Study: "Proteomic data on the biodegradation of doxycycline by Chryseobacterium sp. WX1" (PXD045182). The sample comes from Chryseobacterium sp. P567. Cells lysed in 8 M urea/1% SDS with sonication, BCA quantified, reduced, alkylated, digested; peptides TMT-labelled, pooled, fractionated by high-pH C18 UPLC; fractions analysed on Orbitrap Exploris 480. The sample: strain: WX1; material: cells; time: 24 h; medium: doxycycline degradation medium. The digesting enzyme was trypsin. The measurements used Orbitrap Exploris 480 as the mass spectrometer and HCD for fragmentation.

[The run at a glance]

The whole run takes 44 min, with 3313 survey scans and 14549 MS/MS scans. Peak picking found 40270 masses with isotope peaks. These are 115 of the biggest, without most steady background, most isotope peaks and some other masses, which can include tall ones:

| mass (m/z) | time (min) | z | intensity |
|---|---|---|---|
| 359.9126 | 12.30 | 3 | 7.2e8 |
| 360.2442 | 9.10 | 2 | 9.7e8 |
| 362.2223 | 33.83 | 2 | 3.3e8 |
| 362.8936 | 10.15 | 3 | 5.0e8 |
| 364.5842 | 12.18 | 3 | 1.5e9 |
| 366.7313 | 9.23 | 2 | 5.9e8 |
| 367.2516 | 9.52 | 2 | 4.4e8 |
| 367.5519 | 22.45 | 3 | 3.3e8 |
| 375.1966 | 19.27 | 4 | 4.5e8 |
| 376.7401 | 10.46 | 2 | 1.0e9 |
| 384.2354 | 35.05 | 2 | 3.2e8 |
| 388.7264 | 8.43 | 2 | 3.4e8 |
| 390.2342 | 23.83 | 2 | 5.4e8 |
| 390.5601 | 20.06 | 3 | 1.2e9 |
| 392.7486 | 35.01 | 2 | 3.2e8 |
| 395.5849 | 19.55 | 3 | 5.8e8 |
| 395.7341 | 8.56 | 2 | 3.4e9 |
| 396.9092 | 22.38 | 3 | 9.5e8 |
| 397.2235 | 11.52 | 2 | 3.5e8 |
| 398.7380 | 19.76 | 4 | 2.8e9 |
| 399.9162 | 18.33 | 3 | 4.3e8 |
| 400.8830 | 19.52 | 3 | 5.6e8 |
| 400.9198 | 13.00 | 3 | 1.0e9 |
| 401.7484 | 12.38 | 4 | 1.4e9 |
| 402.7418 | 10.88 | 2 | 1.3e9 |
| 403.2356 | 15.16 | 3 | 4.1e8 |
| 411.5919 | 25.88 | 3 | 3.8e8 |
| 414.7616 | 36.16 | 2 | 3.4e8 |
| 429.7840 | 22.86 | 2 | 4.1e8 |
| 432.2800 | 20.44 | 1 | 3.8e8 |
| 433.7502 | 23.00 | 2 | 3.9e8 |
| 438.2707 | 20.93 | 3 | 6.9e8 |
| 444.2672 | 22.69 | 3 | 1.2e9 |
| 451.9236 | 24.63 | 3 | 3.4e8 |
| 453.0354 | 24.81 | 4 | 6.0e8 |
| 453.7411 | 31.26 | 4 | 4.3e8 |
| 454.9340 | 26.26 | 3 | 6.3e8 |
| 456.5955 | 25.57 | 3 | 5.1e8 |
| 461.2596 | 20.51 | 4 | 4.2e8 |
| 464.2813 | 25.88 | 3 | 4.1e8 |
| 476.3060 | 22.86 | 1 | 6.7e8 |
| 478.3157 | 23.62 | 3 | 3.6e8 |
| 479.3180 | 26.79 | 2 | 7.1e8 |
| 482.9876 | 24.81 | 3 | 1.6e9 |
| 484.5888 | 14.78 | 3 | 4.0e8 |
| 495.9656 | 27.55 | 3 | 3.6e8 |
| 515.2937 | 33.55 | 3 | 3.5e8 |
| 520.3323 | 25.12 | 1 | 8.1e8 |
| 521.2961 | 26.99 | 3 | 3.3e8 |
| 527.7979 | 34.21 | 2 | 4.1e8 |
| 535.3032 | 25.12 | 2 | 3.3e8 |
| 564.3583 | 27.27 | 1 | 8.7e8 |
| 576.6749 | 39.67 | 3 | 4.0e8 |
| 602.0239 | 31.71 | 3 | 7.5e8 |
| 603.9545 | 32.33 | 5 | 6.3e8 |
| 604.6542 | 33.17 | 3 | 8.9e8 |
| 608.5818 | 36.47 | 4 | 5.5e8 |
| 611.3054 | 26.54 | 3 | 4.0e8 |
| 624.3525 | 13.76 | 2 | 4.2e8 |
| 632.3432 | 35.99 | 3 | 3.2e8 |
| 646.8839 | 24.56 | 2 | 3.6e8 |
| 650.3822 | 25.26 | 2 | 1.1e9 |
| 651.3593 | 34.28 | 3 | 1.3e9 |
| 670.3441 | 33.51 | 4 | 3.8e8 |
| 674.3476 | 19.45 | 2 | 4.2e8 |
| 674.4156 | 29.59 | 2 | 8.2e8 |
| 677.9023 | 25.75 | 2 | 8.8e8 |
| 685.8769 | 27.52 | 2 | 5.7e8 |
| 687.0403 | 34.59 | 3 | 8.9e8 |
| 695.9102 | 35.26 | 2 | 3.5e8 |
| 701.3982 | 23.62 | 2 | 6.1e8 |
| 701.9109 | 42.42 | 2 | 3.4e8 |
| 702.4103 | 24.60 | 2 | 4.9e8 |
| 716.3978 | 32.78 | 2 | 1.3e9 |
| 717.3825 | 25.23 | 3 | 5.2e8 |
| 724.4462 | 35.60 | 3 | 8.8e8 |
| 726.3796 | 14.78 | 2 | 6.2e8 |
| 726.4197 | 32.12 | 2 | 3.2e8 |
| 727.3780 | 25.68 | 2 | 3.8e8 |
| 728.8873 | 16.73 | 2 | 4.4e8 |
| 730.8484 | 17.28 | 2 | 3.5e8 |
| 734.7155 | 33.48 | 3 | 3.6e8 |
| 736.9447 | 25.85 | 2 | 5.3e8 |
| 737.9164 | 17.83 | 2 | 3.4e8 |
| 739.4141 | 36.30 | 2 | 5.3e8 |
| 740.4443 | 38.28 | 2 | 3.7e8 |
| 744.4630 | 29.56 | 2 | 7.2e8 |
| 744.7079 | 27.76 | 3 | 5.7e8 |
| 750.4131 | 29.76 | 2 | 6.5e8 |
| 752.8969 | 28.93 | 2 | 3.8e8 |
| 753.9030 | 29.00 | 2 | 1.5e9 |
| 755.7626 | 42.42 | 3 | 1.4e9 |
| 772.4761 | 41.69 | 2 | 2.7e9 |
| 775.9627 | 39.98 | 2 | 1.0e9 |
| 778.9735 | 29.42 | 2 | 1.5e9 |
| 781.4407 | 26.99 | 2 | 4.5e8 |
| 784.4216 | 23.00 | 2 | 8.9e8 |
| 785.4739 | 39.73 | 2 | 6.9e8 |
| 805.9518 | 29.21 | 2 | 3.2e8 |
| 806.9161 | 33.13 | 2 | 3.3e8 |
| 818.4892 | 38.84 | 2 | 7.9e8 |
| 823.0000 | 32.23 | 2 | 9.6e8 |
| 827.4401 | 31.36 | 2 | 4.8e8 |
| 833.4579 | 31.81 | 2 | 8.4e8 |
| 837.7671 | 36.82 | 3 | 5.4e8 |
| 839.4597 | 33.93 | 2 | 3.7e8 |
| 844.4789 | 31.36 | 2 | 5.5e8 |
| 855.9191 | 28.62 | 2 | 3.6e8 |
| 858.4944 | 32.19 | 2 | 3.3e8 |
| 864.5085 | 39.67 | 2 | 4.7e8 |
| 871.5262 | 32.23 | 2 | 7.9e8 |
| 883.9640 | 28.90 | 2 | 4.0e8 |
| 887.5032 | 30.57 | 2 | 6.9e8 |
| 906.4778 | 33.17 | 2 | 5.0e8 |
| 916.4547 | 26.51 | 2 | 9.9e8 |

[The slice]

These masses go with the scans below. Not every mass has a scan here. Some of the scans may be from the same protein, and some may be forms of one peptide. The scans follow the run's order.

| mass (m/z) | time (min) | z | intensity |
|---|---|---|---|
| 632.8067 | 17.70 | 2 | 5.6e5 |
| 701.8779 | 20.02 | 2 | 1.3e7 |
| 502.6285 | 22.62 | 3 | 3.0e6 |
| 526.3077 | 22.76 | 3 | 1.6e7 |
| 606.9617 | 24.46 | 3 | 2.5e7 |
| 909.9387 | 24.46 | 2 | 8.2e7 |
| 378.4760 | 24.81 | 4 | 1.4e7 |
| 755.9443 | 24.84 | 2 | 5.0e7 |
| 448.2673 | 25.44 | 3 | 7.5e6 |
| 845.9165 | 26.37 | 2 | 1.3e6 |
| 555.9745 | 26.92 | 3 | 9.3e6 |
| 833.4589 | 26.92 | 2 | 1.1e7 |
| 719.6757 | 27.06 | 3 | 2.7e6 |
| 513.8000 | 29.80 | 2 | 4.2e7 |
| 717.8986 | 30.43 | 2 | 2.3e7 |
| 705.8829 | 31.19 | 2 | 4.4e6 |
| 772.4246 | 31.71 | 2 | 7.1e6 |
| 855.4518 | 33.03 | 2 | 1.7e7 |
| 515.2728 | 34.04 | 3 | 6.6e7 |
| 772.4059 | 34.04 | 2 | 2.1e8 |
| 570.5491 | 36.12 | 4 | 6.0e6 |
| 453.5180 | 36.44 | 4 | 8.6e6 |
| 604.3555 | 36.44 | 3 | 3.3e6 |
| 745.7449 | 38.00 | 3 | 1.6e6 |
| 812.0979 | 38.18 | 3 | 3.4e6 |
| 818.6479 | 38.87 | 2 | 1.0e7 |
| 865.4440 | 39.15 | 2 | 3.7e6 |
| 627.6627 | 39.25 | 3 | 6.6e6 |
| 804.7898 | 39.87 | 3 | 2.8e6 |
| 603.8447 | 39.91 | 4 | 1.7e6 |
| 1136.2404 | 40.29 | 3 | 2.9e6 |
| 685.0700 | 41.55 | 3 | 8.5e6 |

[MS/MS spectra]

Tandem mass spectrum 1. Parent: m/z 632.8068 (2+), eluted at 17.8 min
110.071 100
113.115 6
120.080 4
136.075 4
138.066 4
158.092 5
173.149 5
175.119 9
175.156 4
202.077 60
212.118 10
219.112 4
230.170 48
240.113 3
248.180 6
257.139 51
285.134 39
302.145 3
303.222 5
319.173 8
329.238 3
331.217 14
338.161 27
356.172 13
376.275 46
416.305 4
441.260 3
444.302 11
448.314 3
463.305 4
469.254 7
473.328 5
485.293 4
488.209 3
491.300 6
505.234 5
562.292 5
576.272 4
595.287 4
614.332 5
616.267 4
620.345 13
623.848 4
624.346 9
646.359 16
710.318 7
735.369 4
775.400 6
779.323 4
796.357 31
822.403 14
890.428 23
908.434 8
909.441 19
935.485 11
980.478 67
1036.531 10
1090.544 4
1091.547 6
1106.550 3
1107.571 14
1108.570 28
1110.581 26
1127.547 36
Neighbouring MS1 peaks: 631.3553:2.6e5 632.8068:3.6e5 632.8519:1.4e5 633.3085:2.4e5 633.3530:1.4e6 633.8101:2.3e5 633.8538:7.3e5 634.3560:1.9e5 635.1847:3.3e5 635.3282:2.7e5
Fragment annotation: 110.071 imm H | 120.080 imm F | 136.075 imm Y | 158.092 y1-17 | 175.119 y1 | 219.112 internal-FA | 257.139 a2 | 285.134 b2 | 302.145 y3-17 | 319.173 y3 | 338.161 b3-18 | 356.172 b3 | 441.260 a4 | 469.254 b4 | 488.209 y5-17 | 505.234 y5 | 576.272 y6 | 616.267 y7-17 | 796.357 y8 | 909.441 y9 | 980.478 y10 | 1127.547 y11
Ranking:
* HFALYGAGESGR	0.99

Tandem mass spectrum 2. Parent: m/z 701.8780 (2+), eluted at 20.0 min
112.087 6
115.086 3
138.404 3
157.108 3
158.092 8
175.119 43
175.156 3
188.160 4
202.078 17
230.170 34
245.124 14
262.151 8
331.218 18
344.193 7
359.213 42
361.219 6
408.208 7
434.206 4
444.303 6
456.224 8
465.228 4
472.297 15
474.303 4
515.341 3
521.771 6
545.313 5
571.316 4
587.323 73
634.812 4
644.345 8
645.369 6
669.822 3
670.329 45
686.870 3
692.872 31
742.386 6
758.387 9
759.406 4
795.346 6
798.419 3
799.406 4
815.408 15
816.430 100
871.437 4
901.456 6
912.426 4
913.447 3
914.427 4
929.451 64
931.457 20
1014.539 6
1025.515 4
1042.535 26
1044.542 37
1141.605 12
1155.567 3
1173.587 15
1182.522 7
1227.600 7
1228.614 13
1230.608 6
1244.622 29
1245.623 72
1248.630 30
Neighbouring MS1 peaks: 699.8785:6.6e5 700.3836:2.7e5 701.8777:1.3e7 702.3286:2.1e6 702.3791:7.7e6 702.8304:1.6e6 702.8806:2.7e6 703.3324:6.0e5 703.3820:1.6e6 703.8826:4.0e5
Fragment annotation: 112.087 imm R-17 | 157.108 y1-18 | 158.092 y1-17 | 175.119 y1 | 230.170 cleaved tag | 245.124 y2-17 | 262.151 y2 | 331.218 a1 | 344.193 y3-17 | 359.213 b1 | 361.219 y3 | 444.303 a2 | 472.297 b2 | 474.303 y4 | 571.316 y5-17 | 587.323 b3 | 644.345 b4 | 645.369 y6 | 692.872 p-18^2 | 742.386 y7-17 | 758.387 b5 | 759.406 y7 | 798.419 y8-18 | 799.406 y8-17 | 815.408 b6 | 816.430 y8 | 901.456 a7 | 912.426 b7-17 | 913.447 y9-18 | 914.427 y9-17 | 929.451 b7 | 931.457 y9 | 1014.539 a8 | 1025.515 b8-17 | 1042.535 b8 | 1044.542 y10 | 1141.605 b9
Ranking:
* (tmt)-ELDGNGNIVSR	0.99

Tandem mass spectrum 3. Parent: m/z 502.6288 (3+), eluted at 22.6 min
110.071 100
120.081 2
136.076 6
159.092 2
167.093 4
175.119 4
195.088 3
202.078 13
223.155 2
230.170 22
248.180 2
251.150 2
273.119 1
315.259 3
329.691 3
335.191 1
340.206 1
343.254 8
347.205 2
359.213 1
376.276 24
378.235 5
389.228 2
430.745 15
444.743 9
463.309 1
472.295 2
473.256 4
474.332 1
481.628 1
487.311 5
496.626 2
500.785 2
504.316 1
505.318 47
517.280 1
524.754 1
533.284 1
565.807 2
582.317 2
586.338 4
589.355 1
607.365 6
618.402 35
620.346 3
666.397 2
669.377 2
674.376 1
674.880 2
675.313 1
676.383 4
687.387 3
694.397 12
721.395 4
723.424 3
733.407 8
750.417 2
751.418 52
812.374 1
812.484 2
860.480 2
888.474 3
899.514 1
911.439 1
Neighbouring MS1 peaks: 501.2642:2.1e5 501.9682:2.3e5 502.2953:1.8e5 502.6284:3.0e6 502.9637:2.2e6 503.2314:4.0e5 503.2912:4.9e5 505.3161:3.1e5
Fragment annotation: 110.071 imm H | 136.076 imm Y | 167.093 internal-GH-28 | 195.088 internal-GH | 223.155 internal-HL-28 | 230.170 cleaved tag | 251.150 internal-HL | 315.259 a1 | 343.254 b1 | 376.276 y1 | 378.235 y4^2 | 444.743 b6^2 | 487.311 y2-18 | 496.626 p-18^3 | 500.785 y7^2 | 505.318 y2 | 565.807 b8^2 | 582.317 y8^2 | 589.355 b3-18 | 607.365 b3 | 618.402 y3 | 676.383 b4-18 | 694.397 b4 | 723.424 a5 | 733.407 b5-18 | 751.418 b5 | 812.484 y5 | 860.480 a6 | 888.474 b6 | 899.514 y6
Ranking:
* (tmt)-IYTSGHLEK(tmt)	0.99

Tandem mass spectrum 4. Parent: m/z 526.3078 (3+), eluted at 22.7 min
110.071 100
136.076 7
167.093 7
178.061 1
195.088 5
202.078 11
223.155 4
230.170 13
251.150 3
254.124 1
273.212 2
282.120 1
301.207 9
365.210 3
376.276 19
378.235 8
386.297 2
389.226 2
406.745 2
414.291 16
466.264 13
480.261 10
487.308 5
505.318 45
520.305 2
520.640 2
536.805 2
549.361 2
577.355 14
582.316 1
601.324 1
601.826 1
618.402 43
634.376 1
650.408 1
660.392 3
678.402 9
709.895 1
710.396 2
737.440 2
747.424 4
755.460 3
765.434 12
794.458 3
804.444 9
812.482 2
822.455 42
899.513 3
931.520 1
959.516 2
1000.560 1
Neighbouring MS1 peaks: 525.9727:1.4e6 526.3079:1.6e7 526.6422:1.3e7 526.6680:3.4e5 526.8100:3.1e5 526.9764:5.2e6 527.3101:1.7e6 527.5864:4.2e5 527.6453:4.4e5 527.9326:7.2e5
Relative to scan 3, this peptide measures about 71.04 Da heavier. Recurring here: that scan's y1, y2, y3, y4^2, y5, y6 and y8^2. Shifted by that mass: scan 3's b1 to 414.291 (b2 here), b3 to 678.402 (b4 here), b4 to 765.434 (b5 here), b5 to 822.455 (b6 here), b6 to 959.516 (b7 here).
Fragment annotation: 110.071 imm H | 136.076 imm Y | 167.093 internal-GH-28 | 195.088 internal-GH | 223.155 internal-HL-28 | 230.170 cleaved tag | 251.150 internal-HL | 273.212 a1 | 282.120 internal-SGH | 301.207 b1 | 376.276 y1 | 378.235 y4^2 | 386.297 a2 | 406.745 y5^2 | 414.291 b2 | 480.261 b7^2 | 487.308 y2-18 | 505.318 y2 | 520.305 p-18^3 | 520.640 p-18^3 13C | 536.805 b8^2 | 549.361 a3 | 577.355 b3 | 582.316 y8^2 | 601.324 b9^2 | 601.826 b9^2 13C | 618.402 y3 | 650.408 a4 | 660.392 b4-18 | 678.402 b4 | 737.440 a5 | 747.424 b5-18 | 755.460 y4 | 765.434 b5 | 794.458 a6 | 804.444 b6-18 | 812.482 y5 | 822.455 b6 | 899.513 y6 | 931.520 a7 | 959.516 b7 | 1000.560 y7
Ranking:
* (tmt)-AIYTSGHLEK(tmt)	0.99

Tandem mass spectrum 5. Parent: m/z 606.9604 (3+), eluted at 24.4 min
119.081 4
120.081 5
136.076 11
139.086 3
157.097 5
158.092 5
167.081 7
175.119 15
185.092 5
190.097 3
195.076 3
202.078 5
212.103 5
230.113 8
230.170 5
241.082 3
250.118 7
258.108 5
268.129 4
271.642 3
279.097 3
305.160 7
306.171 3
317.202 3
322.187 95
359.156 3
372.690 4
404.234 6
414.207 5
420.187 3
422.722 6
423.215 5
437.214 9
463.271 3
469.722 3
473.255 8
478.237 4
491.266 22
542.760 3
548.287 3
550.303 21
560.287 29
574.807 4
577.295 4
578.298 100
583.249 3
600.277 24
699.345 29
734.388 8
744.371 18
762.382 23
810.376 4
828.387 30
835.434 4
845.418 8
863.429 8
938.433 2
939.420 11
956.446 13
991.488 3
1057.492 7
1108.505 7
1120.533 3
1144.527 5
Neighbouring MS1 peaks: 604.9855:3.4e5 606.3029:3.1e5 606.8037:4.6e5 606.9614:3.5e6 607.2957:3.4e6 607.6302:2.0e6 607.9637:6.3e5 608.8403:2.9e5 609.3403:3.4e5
Fragment annotation: 120.081 imm F | 136.076 imm Y | 157.097 internal-SP-28 | 158.092 y1-17 | 167.081 internal-SP-18 | 175.119 y1 | 185.092 internal-SP | 212.103 internal-TQ-18 | 230.113 internal-TQ | 230.170 cleaved tag | 258.108 internal-QE | 279.097 internal-YD | 305.160 y2-17 | 317.202 b1 | 322.187 y2 | 359.156 internal-TQE | 404.234 b2 | 420.187 y3-17 | 437.214 y3 | 463.271 a3 | 469.722 y7-18^2 | 473.255 b3-18 | 491.266 b3 | 550.303 a4 | 560.287 b4-18 | 578.298 b4 | 583.249 y4-17 | 600.277 y4 | 699.345 y5 | 734.388 a6 | 744.371 b6-18 | 762.382 b6 | 810.376 y6-18 | 828.387 y6 | 835.434 a7 | 845.418 b7-18 | 863.429 b7 | 938.433 y7-18 | 939.420 y7-17 | 956.446 y7 | 991.488 b8 | 1057.492 y8 | 1120.533 b9 | 1144.527 y9
Ranking:
* (tmt)-SSSSPSTQEVYDFR	0.99

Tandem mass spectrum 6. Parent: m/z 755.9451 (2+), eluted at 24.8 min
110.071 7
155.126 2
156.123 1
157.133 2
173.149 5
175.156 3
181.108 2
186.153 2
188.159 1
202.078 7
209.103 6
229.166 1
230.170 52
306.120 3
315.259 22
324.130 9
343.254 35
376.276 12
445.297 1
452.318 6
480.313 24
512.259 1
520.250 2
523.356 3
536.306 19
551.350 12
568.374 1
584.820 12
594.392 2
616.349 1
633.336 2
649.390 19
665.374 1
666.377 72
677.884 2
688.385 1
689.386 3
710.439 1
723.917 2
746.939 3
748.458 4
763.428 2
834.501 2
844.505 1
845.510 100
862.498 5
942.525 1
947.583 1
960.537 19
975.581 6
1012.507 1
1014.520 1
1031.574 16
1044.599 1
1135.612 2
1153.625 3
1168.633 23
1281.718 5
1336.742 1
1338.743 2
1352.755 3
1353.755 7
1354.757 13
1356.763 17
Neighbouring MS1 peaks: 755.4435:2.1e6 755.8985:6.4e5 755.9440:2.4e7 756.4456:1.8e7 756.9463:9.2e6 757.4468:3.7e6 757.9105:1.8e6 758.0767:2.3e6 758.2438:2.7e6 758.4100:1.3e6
Fragment annotation: 110.071 imm H | 181.108 internal-HA-28 | 209.103 internal-HA | 230.170 cleaved tag | 315.259 a1 | 324.130 internal-HAD | 343.254 b1 | 376.276 y1 | 452.318 a2 | 480.313 b2 | 523.356 a3 | 536.306 y2 | 551.350 b3 | 584.820 y8^2 | 649.390 y3 | 666.377 b4 | 746.939 p-18^2 | 748.458 y4 | 763.428 b5 | 834.501 a6 | 845.510 y5 | 862.498 b6 | 942.525 y6-18 | 947.583 a7 | 960.537 y6 | 975.581 b7 | 1031.574 y7 | 1135.612 b8 | 1168.633 y8
Ranking:
* (tmt)-IHADPVLC(cam)K(tmt)	0.99

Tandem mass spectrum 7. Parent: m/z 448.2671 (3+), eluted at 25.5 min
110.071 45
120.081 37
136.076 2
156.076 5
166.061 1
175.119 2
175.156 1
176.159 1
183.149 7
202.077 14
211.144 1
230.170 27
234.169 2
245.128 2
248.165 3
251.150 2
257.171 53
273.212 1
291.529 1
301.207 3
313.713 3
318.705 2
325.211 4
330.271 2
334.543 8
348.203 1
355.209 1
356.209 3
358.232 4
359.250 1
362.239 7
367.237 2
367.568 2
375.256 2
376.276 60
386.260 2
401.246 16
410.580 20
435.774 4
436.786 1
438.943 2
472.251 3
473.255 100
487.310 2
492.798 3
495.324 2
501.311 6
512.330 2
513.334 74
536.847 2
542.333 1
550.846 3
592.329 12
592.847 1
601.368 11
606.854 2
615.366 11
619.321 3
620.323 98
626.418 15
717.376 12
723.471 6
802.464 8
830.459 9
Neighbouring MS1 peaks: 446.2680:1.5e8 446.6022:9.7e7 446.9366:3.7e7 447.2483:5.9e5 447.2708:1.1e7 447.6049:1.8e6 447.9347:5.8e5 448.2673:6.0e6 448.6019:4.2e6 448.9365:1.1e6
Fragment annotation: 110.071 imm H | 120.081 imm F | 183.149 internal-PI-28 | 211.144 internal-PI | 230.170 cleaved tag | 245.128 internal-FP | 251.150 internal-IH | 257.171 y2^2 | 273.212 a1 | 301.207 b1 | 313.713 y3^2 | 348.203 y7^3 | 358.232 b2 | 359.250 y1-17 | 362.239 y4^2 | 376.276 y1 | 435.774 y5^2 | 473.255 b3 | 495.324 y2-18 | 513.334 y2 | 592.329 a4 | 620.323 b4 | 626.418 y3 | 717.376 b5 | 723.471 y4 | 802.464 a6 | 830.459 b6
Ranking:
* (tmt)-AGDFPIHK(tmt)	0.99

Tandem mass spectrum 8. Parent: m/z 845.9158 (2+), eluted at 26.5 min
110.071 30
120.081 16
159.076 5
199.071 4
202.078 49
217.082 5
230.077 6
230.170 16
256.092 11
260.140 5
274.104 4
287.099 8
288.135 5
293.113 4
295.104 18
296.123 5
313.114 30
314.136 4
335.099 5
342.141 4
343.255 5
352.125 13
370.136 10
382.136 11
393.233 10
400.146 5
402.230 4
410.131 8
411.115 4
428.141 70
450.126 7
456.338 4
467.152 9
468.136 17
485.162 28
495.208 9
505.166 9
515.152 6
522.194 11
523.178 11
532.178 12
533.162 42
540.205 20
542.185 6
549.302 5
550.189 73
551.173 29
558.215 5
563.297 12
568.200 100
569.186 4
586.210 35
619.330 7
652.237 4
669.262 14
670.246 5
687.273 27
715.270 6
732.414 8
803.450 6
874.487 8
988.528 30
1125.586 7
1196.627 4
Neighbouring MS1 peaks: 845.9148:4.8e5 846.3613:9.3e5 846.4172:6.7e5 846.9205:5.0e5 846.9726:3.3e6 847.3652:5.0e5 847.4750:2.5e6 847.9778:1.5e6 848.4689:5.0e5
Fragment annotation: 110.071 imm H | 230.170 cleaved tag | 293.113 y2-18 | 393.233 b1 | 495.208 y4 | 563.297 b8^2 | 619.330 b3 | 732.414 b4 | 803.450 b5 | 874.487 b6 | 988.528 b7 | 1125.586 b8 | 1196.627 b9
Ranking:
* (tmt)-YPEIAANHAPSEY	0.80
* something unlisted	0.20

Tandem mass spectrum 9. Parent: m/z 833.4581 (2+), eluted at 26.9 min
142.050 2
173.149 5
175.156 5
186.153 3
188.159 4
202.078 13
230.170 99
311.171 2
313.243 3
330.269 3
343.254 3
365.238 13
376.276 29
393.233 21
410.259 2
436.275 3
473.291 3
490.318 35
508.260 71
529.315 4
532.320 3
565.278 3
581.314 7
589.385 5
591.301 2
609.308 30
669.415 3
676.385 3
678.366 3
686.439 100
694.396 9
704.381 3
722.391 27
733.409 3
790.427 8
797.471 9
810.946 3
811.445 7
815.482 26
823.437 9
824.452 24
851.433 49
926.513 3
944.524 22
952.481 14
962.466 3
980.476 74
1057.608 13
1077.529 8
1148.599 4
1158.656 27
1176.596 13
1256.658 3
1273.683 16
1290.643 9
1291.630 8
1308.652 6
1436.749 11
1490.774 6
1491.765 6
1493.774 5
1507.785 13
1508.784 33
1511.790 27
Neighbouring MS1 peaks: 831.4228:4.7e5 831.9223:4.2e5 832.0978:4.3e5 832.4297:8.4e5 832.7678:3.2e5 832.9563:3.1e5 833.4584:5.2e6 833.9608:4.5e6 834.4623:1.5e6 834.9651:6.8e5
Fragment annotation: 230.170 cleaved tag | 311.171 internal-PVN | 365.238 a1 | 376.276 y1 | 393.233 b1 | 473.291 y2-17 | 490.318 y2 | 508.260 b2 | 581.314 a3 | 589.385 y3 | 591.301 b3-18 | 609.308 b3 | 669.415 y4-17 | 686.439 y4 | 694.396 a4 | 704.381 b4-18 | 722.391 b4 | 797.471 y5-18 | 815.482 y5 | 823.437 a5 | 824.452 p-18^2 | 851.433 b5 | 926.513 y6-18 | 944.524 y6 | 952.481 a6 | 962.466 b6-18 | 980.476 b6 | 1057.608 y7 | 1077.529 b7 | 1148.599 a8 | 1158.656 y8 | 1176.596 b8 | 1256.658 y9-17 | 1273.683 y9 | 1290.643 b9
Ranking:
* (tmt)-YDTLEEPVNK(tmt)	0.99

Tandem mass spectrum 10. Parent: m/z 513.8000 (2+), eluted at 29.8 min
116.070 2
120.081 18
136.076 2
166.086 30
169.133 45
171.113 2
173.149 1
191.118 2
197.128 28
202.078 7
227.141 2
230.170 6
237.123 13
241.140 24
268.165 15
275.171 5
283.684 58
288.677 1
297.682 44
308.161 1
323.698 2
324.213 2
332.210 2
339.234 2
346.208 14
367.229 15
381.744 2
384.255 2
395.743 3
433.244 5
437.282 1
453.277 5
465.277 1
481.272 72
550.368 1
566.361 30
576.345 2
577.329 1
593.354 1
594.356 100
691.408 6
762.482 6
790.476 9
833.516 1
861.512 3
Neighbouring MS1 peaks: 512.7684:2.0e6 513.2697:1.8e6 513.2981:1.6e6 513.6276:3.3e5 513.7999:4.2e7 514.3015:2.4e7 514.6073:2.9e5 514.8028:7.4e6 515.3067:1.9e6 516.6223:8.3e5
Fragment annotation: 120.081 imm F | 166.086 y1 | 169.133 internal-PV-28 | 171.113 internal-VA | 197.128 internal-PV | 230.170 cleaved tag | 237.123 y2 | 268.165 internal-PVA | 339.234 a1 | 346.208 b4^2 | 367.229 b1 | 395.743 b5^2 | 433.244 y4 | 453.277 a2 | 481.272 b2 | 566.361 a3 | 576.345 b3-18 | 577.329 b3-17 | 594.356 b3 | 691.408 b4 | 762.482 a5 | 790.476 b5 | 833.516 a6 | 861.512 b6
Ranking:
* (tmt)-HNIPVAF	0.99

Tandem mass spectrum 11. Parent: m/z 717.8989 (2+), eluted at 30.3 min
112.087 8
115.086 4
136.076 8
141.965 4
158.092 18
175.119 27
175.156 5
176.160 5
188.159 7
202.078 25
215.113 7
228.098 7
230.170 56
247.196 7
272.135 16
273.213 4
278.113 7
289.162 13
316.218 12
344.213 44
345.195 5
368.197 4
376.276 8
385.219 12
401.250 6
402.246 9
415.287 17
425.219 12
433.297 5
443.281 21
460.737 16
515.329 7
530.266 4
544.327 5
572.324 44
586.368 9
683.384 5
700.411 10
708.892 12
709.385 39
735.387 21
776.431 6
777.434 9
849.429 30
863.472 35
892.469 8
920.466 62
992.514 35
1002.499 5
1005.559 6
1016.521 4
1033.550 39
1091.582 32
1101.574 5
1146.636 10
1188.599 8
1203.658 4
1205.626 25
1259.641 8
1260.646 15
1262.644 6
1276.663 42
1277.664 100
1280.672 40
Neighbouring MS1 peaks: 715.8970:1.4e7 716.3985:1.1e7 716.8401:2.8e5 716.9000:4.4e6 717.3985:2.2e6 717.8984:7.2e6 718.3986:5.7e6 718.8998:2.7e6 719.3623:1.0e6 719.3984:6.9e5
Fragment annotation: 112.087 imm R-17 | 136.076 imm Y | 158.092 y1-17 | 175.119 y1 | 215.113 y2-17 | 230.170 cleaved tag | 272.135 y3-17 | 278.113 internal-YN | 289.162 y3 | 316.218 a1 | 344.213 b1 | 385.219 y4-17 | 402.246 y4 | 415.287 a2 | 443.281 b2 | 515.329 y5 | 544.327 a3 | 572.324 b3 | 586.368 y6 | 683.384 y7-17 | 700.411 y7 | 708.892 p-18^2 | 709.385 p-17^2 | 735.387 b4 | 849.429 b5 | 863.472 y8 | 892.469 a6 | 920.466 b6 | 992.514 y9 | 1005.559 a7 | 1016.521 b7-17 | 1033.550 b7 | 1091.582 y10 | 1146.636 b8 | 1203.658 b9
Ranking:
* (tmt)-NVEYNALLGGR	0.99

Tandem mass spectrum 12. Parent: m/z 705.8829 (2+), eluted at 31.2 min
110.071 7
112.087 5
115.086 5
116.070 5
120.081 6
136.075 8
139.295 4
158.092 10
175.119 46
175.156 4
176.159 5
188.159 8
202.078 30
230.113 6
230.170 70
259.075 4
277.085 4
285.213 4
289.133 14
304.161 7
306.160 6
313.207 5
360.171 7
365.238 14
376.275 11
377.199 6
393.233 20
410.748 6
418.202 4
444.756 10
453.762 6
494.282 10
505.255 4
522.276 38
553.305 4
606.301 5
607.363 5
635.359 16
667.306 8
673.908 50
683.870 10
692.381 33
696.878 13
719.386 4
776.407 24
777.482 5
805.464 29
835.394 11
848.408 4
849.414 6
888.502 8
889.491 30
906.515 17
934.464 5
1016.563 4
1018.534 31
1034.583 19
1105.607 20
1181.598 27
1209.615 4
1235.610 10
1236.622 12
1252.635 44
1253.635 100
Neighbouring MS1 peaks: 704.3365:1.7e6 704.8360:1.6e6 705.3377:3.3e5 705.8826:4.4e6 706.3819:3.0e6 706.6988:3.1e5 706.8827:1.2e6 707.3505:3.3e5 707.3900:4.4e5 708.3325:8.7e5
Fragment annotation: 112.087 imm R-17 | 136.075 imm Y | 158.092 y1-17 | 175.119 y1 | 230.113 internal-TQ | 230.170 cleaved tag | 289.133 y2-17 | 306.160 y2 | 360.171 y3-17 | 365.238 a1 | 377.199 y3 | 393.233 b1 | 494.282 a2 | 505.255 y4 | 522.276 b2 | 606.301 y5 | 607.363 a3 | 635.359 b3 | 692.381 b4 | 696.878 p-18^2 | 719.386 y6 | 776.407 y7 | 805.464 b5 | 888.502 b6-18 | 889.491 y8 | 906.515 b6 | 1016.563 b7-18 | 1018.534 y9 | 1105.607 b8
Ranking:
* (tmt)-YEIGLTQAMR	0.99

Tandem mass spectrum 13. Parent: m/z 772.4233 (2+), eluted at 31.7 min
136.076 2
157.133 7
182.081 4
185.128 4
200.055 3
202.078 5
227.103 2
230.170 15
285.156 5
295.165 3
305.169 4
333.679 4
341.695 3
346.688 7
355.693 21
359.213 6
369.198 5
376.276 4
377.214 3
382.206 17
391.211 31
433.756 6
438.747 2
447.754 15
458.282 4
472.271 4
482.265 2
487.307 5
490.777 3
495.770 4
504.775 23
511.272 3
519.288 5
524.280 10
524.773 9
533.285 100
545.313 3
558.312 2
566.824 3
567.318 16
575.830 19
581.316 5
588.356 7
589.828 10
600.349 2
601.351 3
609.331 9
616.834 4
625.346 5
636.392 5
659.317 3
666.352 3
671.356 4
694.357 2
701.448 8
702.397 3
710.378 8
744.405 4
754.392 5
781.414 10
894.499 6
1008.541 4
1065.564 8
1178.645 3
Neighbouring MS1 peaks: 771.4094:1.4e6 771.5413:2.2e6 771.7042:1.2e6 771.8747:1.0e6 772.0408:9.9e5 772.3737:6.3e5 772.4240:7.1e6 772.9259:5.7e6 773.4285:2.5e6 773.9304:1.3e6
Fragment annotation: 136.076 imm Y | 157.133 internal-AL-28 | 182.081 y1 | 185.128 internal-AL | 230.170 cleaved tag | 285.156 internal-LNG | 295.165 y2 | 438.747 b6-18^2 | 447.754 b6^2 | 472.271 b2 | 495.770 b7-18^2 | 504.775 b7^2 | 524.280 b8-18^2 | 524.773 b8-17^2 | 533.285 b8^2 | 581.316 b9-17^2 | 589.828 b9^2 | 609.331 b3 | 616.834 b10-17^2 | 625.346 b10^2 | 710.378 b4 | 781.414 b5 | 894.499 b6 | 1008.541 b7 | 1065.564 b8 | 1178.645 b9
Ranking:
* (tmt)-QNHTALNGIALY	0.99

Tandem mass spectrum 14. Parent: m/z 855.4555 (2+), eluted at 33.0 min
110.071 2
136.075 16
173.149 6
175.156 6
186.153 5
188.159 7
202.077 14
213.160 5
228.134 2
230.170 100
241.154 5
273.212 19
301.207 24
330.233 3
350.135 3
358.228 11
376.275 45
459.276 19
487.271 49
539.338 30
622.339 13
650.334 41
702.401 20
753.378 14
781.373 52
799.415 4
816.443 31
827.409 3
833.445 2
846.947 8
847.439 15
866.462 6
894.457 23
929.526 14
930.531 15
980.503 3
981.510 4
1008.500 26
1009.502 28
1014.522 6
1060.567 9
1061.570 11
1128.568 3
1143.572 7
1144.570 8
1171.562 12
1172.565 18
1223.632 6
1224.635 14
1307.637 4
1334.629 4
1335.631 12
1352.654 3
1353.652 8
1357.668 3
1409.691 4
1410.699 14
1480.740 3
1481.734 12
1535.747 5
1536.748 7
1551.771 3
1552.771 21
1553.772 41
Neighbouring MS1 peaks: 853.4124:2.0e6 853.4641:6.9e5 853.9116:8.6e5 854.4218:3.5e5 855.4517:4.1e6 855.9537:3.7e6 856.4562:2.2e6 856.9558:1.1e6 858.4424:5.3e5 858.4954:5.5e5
Fragment annotation: 136.075 imm Y | 228.134 internal-IN | 230.170 cleaved tag | 273.212 a1 | 301.207 b1 | 330.233 a2 | 350.135 internal-GEY | 358.228 b2 | 376.275 y1 | 459.276 a3 | 487.271 b3 | 539.338 y2 | 622.339 a4 | 650.334 b4 | 702.401 y3 | 753.378 a5 | 781.373 b5 | 799.415 y4-17 | 816.443 y4 | 866.462 a6 | 894.457 b6 | 929.526 y5 | 930.531 y5 13C | 980.503 a7 | 981.510 a7 13C | 1008.500 b7 | 1009.502 b7 13C | 1060.567 y6 | 1061.570 y6 13C | 1143.572 a8 | 1144.570 a8 13C | 1171.562 b8 | 1223.632 y7 | 1334.629 b9 | 1409.691 y9
Ranking:
* (tmt)-AGEYMINYYK(tmt)	0.99

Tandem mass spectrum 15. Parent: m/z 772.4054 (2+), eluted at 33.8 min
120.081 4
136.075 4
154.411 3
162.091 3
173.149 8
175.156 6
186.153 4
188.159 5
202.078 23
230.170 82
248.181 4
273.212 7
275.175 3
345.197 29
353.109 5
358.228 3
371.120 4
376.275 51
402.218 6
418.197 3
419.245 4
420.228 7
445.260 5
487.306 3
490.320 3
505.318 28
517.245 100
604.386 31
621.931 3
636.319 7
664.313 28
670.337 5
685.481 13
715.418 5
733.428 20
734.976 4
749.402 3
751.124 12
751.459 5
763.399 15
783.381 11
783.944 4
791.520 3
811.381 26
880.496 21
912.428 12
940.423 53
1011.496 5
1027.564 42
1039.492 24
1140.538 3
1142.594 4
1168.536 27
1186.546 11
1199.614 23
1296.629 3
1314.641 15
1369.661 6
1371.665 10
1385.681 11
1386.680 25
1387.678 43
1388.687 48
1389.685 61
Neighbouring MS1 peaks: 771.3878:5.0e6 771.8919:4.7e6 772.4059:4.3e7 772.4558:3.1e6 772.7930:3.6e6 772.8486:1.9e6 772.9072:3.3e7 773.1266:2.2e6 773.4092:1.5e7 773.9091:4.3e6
Fragment annotation: 120.081 imm F | 230.170 cleaved tag | 345.197 b1 | 376.275 y1 | 402.218 b2 | 487.306 y2-18 | 505.318 y2 | 517.245 b3 | 604.386 y3 | 636.319 a4 | 664.313 b4 | 715.418 y4-18 | 733.428 y4 | 763.399 p-18^2 | 783.381 a5 | 811.381 b5 | 880.496 y5 | 912.428 a6 | 940.423 b6 | 1011.496 a7 | 1027.564 y6 | 1039.492 b7 | 1140.538 a8 | 1142.594 y7 | 1168.536 b8 | 1199.614 y8
Ranking:
* (tmt)-N(deam)GDFFEVEK(tmt)	0.99

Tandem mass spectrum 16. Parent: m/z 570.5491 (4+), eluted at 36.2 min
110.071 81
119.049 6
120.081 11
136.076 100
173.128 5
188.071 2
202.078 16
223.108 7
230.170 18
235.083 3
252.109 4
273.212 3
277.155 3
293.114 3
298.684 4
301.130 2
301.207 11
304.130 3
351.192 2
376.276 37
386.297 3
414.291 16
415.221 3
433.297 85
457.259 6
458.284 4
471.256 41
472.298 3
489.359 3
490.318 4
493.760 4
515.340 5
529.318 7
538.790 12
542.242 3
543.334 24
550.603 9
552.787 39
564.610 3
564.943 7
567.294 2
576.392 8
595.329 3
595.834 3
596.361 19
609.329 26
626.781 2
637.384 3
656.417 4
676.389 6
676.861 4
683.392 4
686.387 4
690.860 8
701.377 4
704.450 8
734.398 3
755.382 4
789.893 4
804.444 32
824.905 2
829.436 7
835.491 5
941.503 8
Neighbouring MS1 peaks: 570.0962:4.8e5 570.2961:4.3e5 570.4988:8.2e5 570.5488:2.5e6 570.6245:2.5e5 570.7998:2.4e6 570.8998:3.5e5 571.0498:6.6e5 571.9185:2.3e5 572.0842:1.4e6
Fragment annotation: 110.071 imm H | 120.081 imm F | 136.076 imm Y | 230.170 cleaved tag | 277.155 internal-YL | 293.114 internal-YE | 298.684 y3^2 | 301.130 internal-HY | 376.276 y1 | 433.297 y2 | 471.256 b6^2 | 529.318 b3 | 552.787 b7^2 | 596.361 y3 | 609.329 b8^2 | 676.389 b4 | 683.392 y4 | 690.860 b9^2 | 755.382 b10^2 | 789.893 b11-18^2 | 804.444 b5 | 941.503 b6
Ranking:
* (tmt)-EGLFQHYLYESSYGK(tmt)	0.99

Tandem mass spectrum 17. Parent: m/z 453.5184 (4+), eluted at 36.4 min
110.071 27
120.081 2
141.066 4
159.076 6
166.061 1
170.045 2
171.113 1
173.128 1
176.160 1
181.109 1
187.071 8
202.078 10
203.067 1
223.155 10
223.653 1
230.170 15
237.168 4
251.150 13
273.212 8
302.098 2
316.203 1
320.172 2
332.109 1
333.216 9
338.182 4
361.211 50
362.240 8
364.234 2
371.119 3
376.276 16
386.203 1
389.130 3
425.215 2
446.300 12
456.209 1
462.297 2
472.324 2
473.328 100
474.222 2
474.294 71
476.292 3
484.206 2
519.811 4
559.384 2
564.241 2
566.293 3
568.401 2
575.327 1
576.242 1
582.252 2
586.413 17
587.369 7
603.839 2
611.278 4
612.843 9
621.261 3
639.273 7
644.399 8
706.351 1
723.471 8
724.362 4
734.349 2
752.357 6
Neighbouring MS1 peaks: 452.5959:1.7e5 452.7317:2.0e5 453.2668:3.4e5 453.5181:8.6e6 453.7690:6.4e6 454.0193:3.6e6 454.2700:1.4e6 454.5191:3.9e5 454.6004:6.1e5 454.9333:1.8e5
Fragment annotation: 110.071 imm H | 159.076 internal-GE-28 | 171.113 internal-LG | 187.071 internal-GE | 203.067 internal-DS | 223.155 internal-IH-28 | 230.170 cleaved tag | 237.168 y2^2 | 251.150 internal-IH | 302.098 internal-GED | 320.172 internal-SIH-18 | 332.109 internal-EDS | 333.216 a1 | 338.182 internal-SIH | 361.211 b1 | 362.240 y4^2 | 364.234 internal-IHL | 376.276 y1 | 389.130 internal-GEDS | 446.300 a2 | 462.297 y6^2 | 473.328 y2 | 474.294 b2 | 519.811 y7^2 | 559.384 a3 | 568.401 y3-18 | 575.327 y8-18^2 | 586.413 y3 | 603.839 y9-18^2 | 612.843 y9^2 | 644.399 b4 | 723.471 y4
Ranking:
* (tmt)-MILGEDSIHLPK(tmt)	0.99

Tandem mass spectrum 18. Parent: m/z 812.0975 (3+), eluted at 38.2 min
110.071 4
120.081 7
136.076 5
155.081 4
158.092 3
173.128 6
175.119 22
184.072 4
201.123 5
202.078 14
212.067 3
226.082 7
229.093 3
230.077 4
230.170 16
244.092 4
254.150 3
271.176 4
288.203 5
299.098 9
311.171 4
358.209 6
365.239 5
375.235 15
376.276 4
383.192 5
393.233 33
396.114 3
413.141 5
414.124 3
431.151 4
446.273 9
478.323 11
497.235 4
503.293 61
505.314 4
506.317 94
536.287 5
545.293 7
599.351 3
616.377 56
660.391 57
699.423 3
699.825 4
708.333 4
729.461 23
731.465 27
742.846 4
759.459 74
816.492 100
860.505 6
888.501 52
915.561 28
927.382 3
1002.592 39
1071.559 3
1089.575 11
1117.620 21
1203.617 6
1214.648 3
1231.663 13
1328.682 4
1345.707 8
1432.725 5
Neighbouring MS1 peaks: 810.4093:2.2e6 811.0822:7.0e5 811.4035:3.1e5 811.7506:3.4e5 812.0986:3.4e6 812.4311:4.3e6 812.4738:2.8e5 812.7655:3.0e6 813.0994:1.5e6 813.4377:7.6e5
Fragment annotation: 136.076 imm Y | 155.081 internal-PG | 158.092 y1-17 | 173.128 internal-SI-28 | 175.119 y1 | 201.123 internal-SI | 226.082 internal-EN-18 | 229.093 internal-NN | 230.077 internal-ND | 230.170 cleaved tag | 244.092 internal-EN | 254.150 internal-PGV | 271.176 y2-17 | 288.203 y2 | 358.209 y3-17 | 375.235 y3 | 383.192 internal-PGVE | 393.233 b1 | 431.151 internal-SNND | 446.273 y4 | 478.323 a2 | 497.235 internal-PGVEN | 503.293 y5 | 506.317 b2 | 599.351 y6-17 | 616.377 y6 | 660.391 b4 | 729.461 y7 | 731.465 a5 | 759.459 b5 | 816.492 y8 | 860.505 a6 | 888.501 b6 | 915.561 y9 | 1002.592 y10 | 1071.559 b8-18 | 1089.575 b8 | 1117.620 y11 | 1203.617 b9 | 1231.663 y12 | 1328.682 y13-17 | 1345.707 y13 | 1432.725 y14
Ranking:
* (tmt)-YLPGVENSNNDSVSIIGASLR	0.99

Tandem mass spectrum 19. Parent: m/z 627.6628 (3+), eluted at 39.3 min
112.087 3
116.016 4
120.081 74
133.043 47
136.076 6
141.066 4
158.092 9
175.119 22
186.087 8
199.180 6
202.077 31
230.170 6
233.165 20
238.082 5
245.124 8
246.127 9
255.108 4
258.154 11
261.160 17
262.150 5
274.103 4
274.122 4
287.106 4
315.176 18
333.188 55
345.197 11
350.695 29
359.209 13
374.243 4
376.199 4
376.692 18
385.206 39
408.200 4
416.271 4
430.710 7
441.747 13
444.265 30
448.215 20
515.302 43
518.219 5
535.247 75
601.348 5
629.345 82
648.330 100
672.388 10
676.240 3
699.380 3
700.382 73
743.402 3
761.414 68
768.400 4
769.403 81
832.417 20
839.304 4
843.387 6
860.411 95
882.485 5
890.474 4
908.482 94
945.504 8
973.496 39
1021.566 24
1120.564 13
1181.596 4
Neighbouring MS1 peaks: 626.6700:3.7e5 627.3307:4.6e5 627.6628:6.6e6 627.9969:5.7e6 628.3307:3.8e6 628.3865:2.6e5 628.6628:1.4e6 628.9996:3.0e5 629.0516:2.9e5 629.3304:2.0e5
Fragment annotation: 112.087 imm R-17 | 120.081 imm F | 133.043 imm C(cam) | 158.092 y1-17 | 175.119 y1 | 186.087 internal-AN | 230.170 cleaved tag | 233.165 internal-IF-28 | 245.124 y2-17 | 246.127 internal-C(cam)I-28 | 261.160 internal-IF | 262.150 y2 | 274.103 internal-SDA | 274.122 internal-C(cam)I | 315.176 y3-18 | 333.188 y3 | 345.197 b1 | 374.243 internal-IFL | 416.271 a2 | 444.265 b2 | 448.215 y4 | 515.302 b3 | 518.219 y5-17 | 535.247 y5 | 601.348 a4 | 629.345 b4 | 648.330 y6 | 672.388 a5 | 700.382 b5 | 743.402 y7-18 | 761.414 y7 | 832.417 a6 | 843.387 b6-17 | 860.411 b6 | 890.474 y8-18 | 908.482 y8 | 945.504 a7 | 973.496 b7 | 1021.566 y9 | 1120.564 b8 | 1181.596 y10
Ranking:
* (tmt)-DVANAC(cam)IFLLSDASR	0.99

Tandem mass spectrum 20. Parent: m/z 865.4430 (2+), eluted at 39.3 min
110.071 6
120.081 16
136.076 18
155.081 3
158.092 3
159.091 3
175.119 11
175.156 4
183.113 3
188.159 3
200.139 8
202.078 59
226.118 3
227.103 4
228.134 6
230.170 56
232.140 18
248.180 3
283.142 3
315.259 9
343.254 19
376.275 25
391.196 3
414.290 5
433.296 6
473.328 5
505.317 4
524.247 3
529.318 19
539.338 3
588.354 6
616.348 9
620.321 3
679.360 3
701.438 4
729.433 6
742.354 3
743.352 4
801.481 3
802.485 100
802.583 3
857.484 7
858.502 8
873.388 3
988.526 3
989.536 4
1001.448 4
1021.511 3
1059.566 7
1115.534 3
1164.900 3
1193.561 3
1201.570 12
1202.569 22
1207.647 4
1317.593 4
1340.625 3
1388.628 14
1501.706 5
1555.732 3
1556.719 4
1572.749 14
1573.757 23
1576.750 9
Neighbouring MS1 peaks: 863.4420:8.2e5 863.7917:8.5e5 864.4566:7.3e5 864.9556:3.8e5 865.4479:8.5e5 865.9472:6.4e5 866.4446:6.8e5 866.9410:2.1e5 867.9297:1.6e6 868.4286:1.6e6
Fragment annotation: 120.081 imm F | 136.076 imm Y | 158.092 y1-17 | 175.119 y1 | 230.170 cleaved tag | 232.140 y2 | 315.259 a1 | 343.254 b1 | 414.290 b2 | 524.247 y4 | 529.318 b3 | 588.354 a4 | 616.348 b4 | 701.438 a5 | 729.433 b5 | 742.354 y6 | 857.484 b6 | 873.388 y7 | 988.526 b7 | 1001.448 y8 | 1059.566 b8 | 1201.570 y10
Ranking:
* (tmt)-LADSIQMAFYEGR	0.99

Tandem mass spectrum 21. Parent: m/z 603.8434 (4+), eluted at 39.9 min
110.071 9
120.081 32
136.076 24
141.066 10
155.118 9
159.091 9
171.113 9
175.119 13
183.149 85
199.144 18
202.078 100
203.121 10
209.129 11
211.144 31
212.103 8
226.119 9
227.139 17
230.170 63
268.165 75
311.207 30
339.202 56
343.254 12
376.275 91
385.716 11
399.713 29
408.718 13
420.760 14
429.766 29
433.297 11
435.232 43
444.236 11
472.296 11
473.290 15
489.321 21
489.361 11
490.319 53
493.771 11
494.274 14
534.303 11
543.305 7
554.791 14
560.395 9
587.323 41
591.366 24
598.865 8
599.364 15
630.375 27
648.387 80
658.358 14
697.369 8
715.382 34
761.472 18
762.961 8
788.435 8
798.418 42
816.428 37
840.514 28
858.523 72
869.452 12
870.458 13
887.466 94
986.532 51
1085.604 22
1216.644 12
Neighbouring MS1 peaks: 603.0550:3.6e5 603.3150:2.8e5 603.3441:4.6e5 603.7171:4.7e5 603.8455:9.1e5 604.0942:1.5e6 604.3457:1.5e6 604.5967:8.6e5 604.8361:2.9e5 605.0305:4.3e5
Fragment annotation: 171.113 internal-AV | 183.149 internal-PL-28 | 199.144 internal-VV | 211.144 internal-PL | 226.119 internal-GAP | 230.170 cleaved tag | 268.165 internal-PLG | 339.202 internal-PLGA | 343.254 b1 | 376.275 y1 | 420.760 y6-18^2 | 429.766 y6^2 | 472.296 b2 | 473.290 y2-17 | 490.319 y2 | 587.323 b3 | 591.366 y3 | 598.865 y10^2 | 630.375 y4-18 | 648.387 y4 | 658.358 b4 | 697.369 b5-18 | 715.382 b5 | 761.472 y5 | 788.435 a6 | 798.418 b6-18 | 816.428 b6 | 840.514 y6-18 | 858.523 y6 | 869.452 b7-18 | 870.458 b7-18 13C | 887.466 b7 | 986.532 b8 | 1085.604 b9 | 1216.644 b10
Ranking:
* (tmt)-LEDAGTAVVMPLGAPIGTNK(tmt)	0.99

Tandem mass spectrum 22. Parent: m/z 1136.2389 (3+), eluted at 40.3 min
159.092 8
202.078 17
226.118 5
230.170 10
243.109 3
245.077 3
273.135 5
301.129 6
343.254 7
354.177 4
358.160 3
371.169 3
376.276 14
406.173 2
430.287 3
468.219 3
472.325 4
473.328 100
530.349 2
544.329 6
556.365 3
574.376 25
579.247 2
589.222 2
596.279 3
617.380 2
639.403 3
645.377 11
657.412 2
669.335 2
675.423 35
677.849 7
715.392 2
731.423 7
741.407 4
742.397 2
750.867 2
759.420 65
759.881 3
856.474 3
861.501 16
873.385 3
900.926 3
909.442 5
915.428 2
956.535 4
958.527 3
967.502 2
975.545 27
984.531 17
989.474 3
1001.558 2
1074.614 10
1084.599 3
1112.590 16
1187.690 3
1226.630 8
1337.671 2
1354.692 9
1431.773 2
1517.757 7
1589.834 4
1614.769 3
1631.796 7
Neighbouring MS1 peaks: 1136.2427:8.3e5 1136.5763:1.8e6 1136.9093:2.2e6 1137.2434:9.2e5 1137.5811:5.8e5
Fragment annotation: 159.092 imm W | 226.118 internal-PQ | 230.170 cleaved tag | 243.109 internal-QN | 245.077 internal-N(deam)E | 273.135 internal-NW-28 | 301.129 internal-NW | 343.254 b1 | 354.177 internal-PQQ | 358.160 internal-N(deam)EL | 371.169 internal-QQN | 376.276 y1 | 406.173 internal-NQY | 430.287 b2 | 468.219 internal-NPQQ | 473.328 y2 | 544.329 b3 | 556.365 y3-18 | 574.376 y3 | 596.279 internal-PQQNQ | 617.380 a4 | 645.377 b4 | 657.412 y4-18 | 675.423 y4 | 731.423 a5 | 741.407 b5-18 | 742.397 b5-17 | 759.420 b5 | 856.474 b6 | 861.501 y5 | 956.535 a7 | 958.527 y6-17 | 967.502 b7-17 | 975.545 y6 | 984.531 b7 | 1074.614 y7 | 1084.599 a8 | 1112.590 b8 | 1187.690 y8 | 1226.630 b9 | 1337.671 b10-17 | 1354.692 b10 | 1431.773 y10 | 1517.757 b11 | 1589.834 y12 | 1614.769 b12-17 | 1631.796 b12
Ranking:
* (tmt)-LSNTNPQQNQYNWGTN(deam)ELVNWTTPK(tmt)	0.90

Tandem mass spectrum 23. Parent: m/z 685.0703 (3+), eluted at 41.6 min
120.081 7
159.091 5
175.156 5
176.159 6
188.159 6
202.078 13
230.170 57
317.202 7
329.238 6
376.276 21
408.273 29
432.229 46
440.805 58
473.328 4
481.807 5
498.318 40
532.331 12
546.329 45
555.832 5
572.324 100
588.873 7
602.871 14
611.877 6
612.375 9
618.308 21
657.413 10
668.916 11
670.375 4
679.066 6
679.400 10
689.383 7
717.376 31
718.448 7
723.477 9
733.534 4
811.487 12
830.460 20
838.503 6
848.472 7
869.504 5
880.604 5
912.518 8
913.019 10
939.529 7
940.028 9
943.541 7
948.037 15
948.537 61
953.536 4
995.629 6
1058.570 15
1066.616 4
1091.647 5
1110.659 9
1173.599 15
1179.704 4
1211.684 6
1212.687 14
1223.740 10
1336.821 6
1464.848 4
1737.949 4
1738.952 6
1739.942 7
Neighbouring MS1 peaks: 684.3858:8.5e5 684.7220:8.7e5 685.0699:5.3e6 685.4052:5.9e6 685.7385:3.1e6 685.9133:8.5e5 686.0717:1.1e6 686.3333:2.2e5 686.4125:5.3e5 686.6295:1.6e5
Fragment annotation: 120.081 imm F | 159.091 imm W | 230.170 cleaved tag | 317.202 b1 | 376.276 y1 | 432.229 b2 | 440.805 y3^2 | 498.318 y4^2 | 555.832 y5^2 | 612.375 y6^2 | 618.308 b3 | 668.916 y7^2 | 679.066 p-18^3 | 679.400 p-17^3 | 689.383 a4 | 717.376 b4 | 718.448 y8^2 | 733.534 y2 | 811.487 y9^2 | 830.460 b5 | 880.604 y3 | 943.541 b6 | 995.629 y4 | 1058.570 b7 | 1110.659 y5 | 1173.599 b8 | 1223.740 y6 | 1336.821 y7
Ranking:
* (tmt)-SDWVILDDFK(tmt)K(tmt)	0.99

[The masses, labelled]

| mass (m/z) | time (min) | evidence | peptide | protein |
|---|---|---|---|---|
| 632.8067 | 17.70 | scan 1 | HFALYGAGESGR | bglX |
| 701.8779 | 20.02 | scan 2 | (tmt)-ELDGNGNIVSR | Carboxypeptidase regulatory-like domain-containing protein (A0A411DRC8) |
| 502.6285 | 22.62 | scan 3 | (tmt)-IYTSGHLEK(tmt) | Glucokinase (A0A411DQJ4) |
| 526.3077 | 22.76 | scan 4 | (tmt)-AIYTSGHLEK(tmt) | Glucokinase (A0A411DQJ4) |
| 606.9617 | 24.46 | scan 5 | (tmt)-SSSSPSTQEVYDFR | Carboxypeptidase regulatory-like domain-containing protein (A0A411DRC8) |
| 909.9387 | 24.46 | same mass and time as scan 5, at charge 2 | (tmt)-SSSSPSTQEVYDFR | Carboxypeptidase regulatory-like domain-containing protein (A0A411DRC8) |
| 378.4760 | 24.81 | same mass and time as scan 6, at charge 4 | (tmt)-IHADPVLC(cam)K(tmt) | thiG |
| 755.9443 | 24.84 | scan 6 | (tmt)-IHADPVLC(cam)K(tmt) | thiG |
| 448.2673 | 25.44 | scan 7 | (tmt)-AGDFPIHK(tmt) | uvrA |
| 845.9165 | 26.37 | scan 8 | (tmt)-YPEIAANHAPSEY (uncertain) | Carboxypeptidase regulatory-like domain-containing protein (A0A411DRC8), if the peptide is right |
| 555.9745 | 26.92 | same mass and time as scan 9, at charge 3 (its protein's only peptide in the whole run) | (tmt)-YDTLEEPVNK(tmt) | Lipocalin-like domain-containing protein (A0A411DPL8) (rests on one peptide) |
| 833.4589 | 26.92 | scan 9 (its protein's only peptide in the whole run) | (tmt)-YDTLEEPVNK(tmt) | Lipocalin-like domain-containing protein (A0A411DPL8) (rests on one peptide) |
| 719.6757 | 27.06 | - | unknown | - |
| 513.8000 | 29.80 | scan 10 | (tmt)-HNIPVAF | M28 family peptidase (A0A411DTE9) |
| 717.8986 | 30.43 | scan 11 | (tmt)-NVEYNALLGGR | Carboxypeptidase regulatory-like domain-containing protein (A0A411DRC8) |
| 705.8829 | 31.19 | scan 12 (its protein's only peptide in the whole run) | (tmt)-YEIGLTQAMR | Gliding motility lipoprotein GldH (A0A1N7PQ74) (rests on one peptide) |
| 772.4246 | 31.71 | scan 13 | (tmt)-QNHTALNGIALY | Glucokinase (A0A411DQJ4) |
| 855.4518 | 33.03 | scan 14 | (tmt)-AGEYMINYYK(tmt) | M28 family peptidase (A0A411DTE9) |
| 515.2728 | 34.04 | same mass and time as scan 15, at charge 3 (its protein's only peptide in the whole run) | (tmt)-N(deam)GDFFEVEK(tmt) | YceI family protein (A0AAD0Z3Z6) (rests on one peptide) |
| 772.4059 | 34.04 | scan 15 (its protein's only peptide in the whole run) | (tmt)-N(deam)GDFFEVEK(tmt) | YceI family protein (A0AAD0Z3Z6) (rests on one peptide) |
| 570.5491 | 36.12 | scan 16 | (tmt)-EGLFQHYLYESSYGK(tmt) | Carboxypeptidase regulatory-like domain-containing protein (A0A411DRC8) |
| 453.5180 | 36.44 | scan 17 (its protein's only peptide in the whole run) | (tmt)-MILGEDSIHLPK(tmt) | tatC (rests on one peptide) |
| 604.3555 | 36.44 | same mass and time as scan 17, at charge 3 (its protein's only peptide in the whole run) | (tmt)-MILGEDSIHLPK(tmt) | tatC (rests on one peptide) |
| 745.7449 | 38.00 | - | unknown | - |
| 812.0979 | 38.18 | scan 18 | (tmt)-YLPGVENSNNDSVSIIGASLR | Glucokinase (A0A411DQJ4) |
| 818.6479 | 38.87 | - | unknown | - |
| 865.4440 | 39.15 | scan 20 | (tmt)-LADSIQMAFYEGR | uvrA |
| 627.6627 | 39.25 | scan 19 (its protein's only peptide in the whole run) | (tmt)-DVANAC(cam)IFLLSDASR | SDR family oxidoreductase (A0A411DR46) (rests on one peptide) |
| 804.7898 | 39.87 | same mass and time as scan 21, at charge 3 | (tmt)-LEDAGTAVVMPLGAPIGTNK(tmt) | thiG |
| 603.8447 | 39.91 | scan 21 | (tmt)-LEDAGTAVVMPLGAPIGTNK(tmt) | thiG |
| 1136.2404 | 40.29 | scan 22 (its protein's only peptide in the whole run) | (tmt)-LSNTNPQQNQYNWGTN(deam)ELVNWTTPK(tmt) | S9 family peptidase (A0A411DKF9) (rests on one peptide) |
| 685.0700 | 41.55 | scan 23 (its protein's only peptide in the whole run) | (tmt)-SDWVILDDFK(tmt)K(tmt) | a variant or close relative of ATPase (A0A411DST1) (rests on one peptide) |

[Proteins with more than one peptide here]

- Scans 2, 5, 11 and 16: 4 peptides of Carboxypeptidase regulatory-like domain-containing protein (EU348_17620, A0A411DRC8, Chryseobacterium indologenes). These scans cover residues 310-323, 443-453, 587-601 and 777-787 of its 958 residues. Scan 8 may belong here too.
- Scans 3, 4, 13 and 18: 4 peptides of Glucokinase (EU348_16205, A0A411DQJ4, Chryseobacterium indologenes). These scans cover residues 10-30, 140-149 and 332-343 of its 349 residues.
- Scans 6 and 21: 2 peptides of Thiazole synthase (thiG, A0AAD1DVE6, Chryseobacterium indologenes). These scans cover residues 134-142 and 144-163 of its 259 residues.
- Scans 7 and 20: 2 peptides of UvrABC system protein A (uvrA, A0A411DTQ2, Chryseobacterium indologenes). These scans cover residues 229-241 and 334-341 of its 930 residues.
- Scans 10 and 14: 2 peptides of M28 family peptidase (EU348_21680, A0A411DTE9, Chryseobacterium indologenes). These scans cover residues 76-85 and 290-296 of its 346 residues.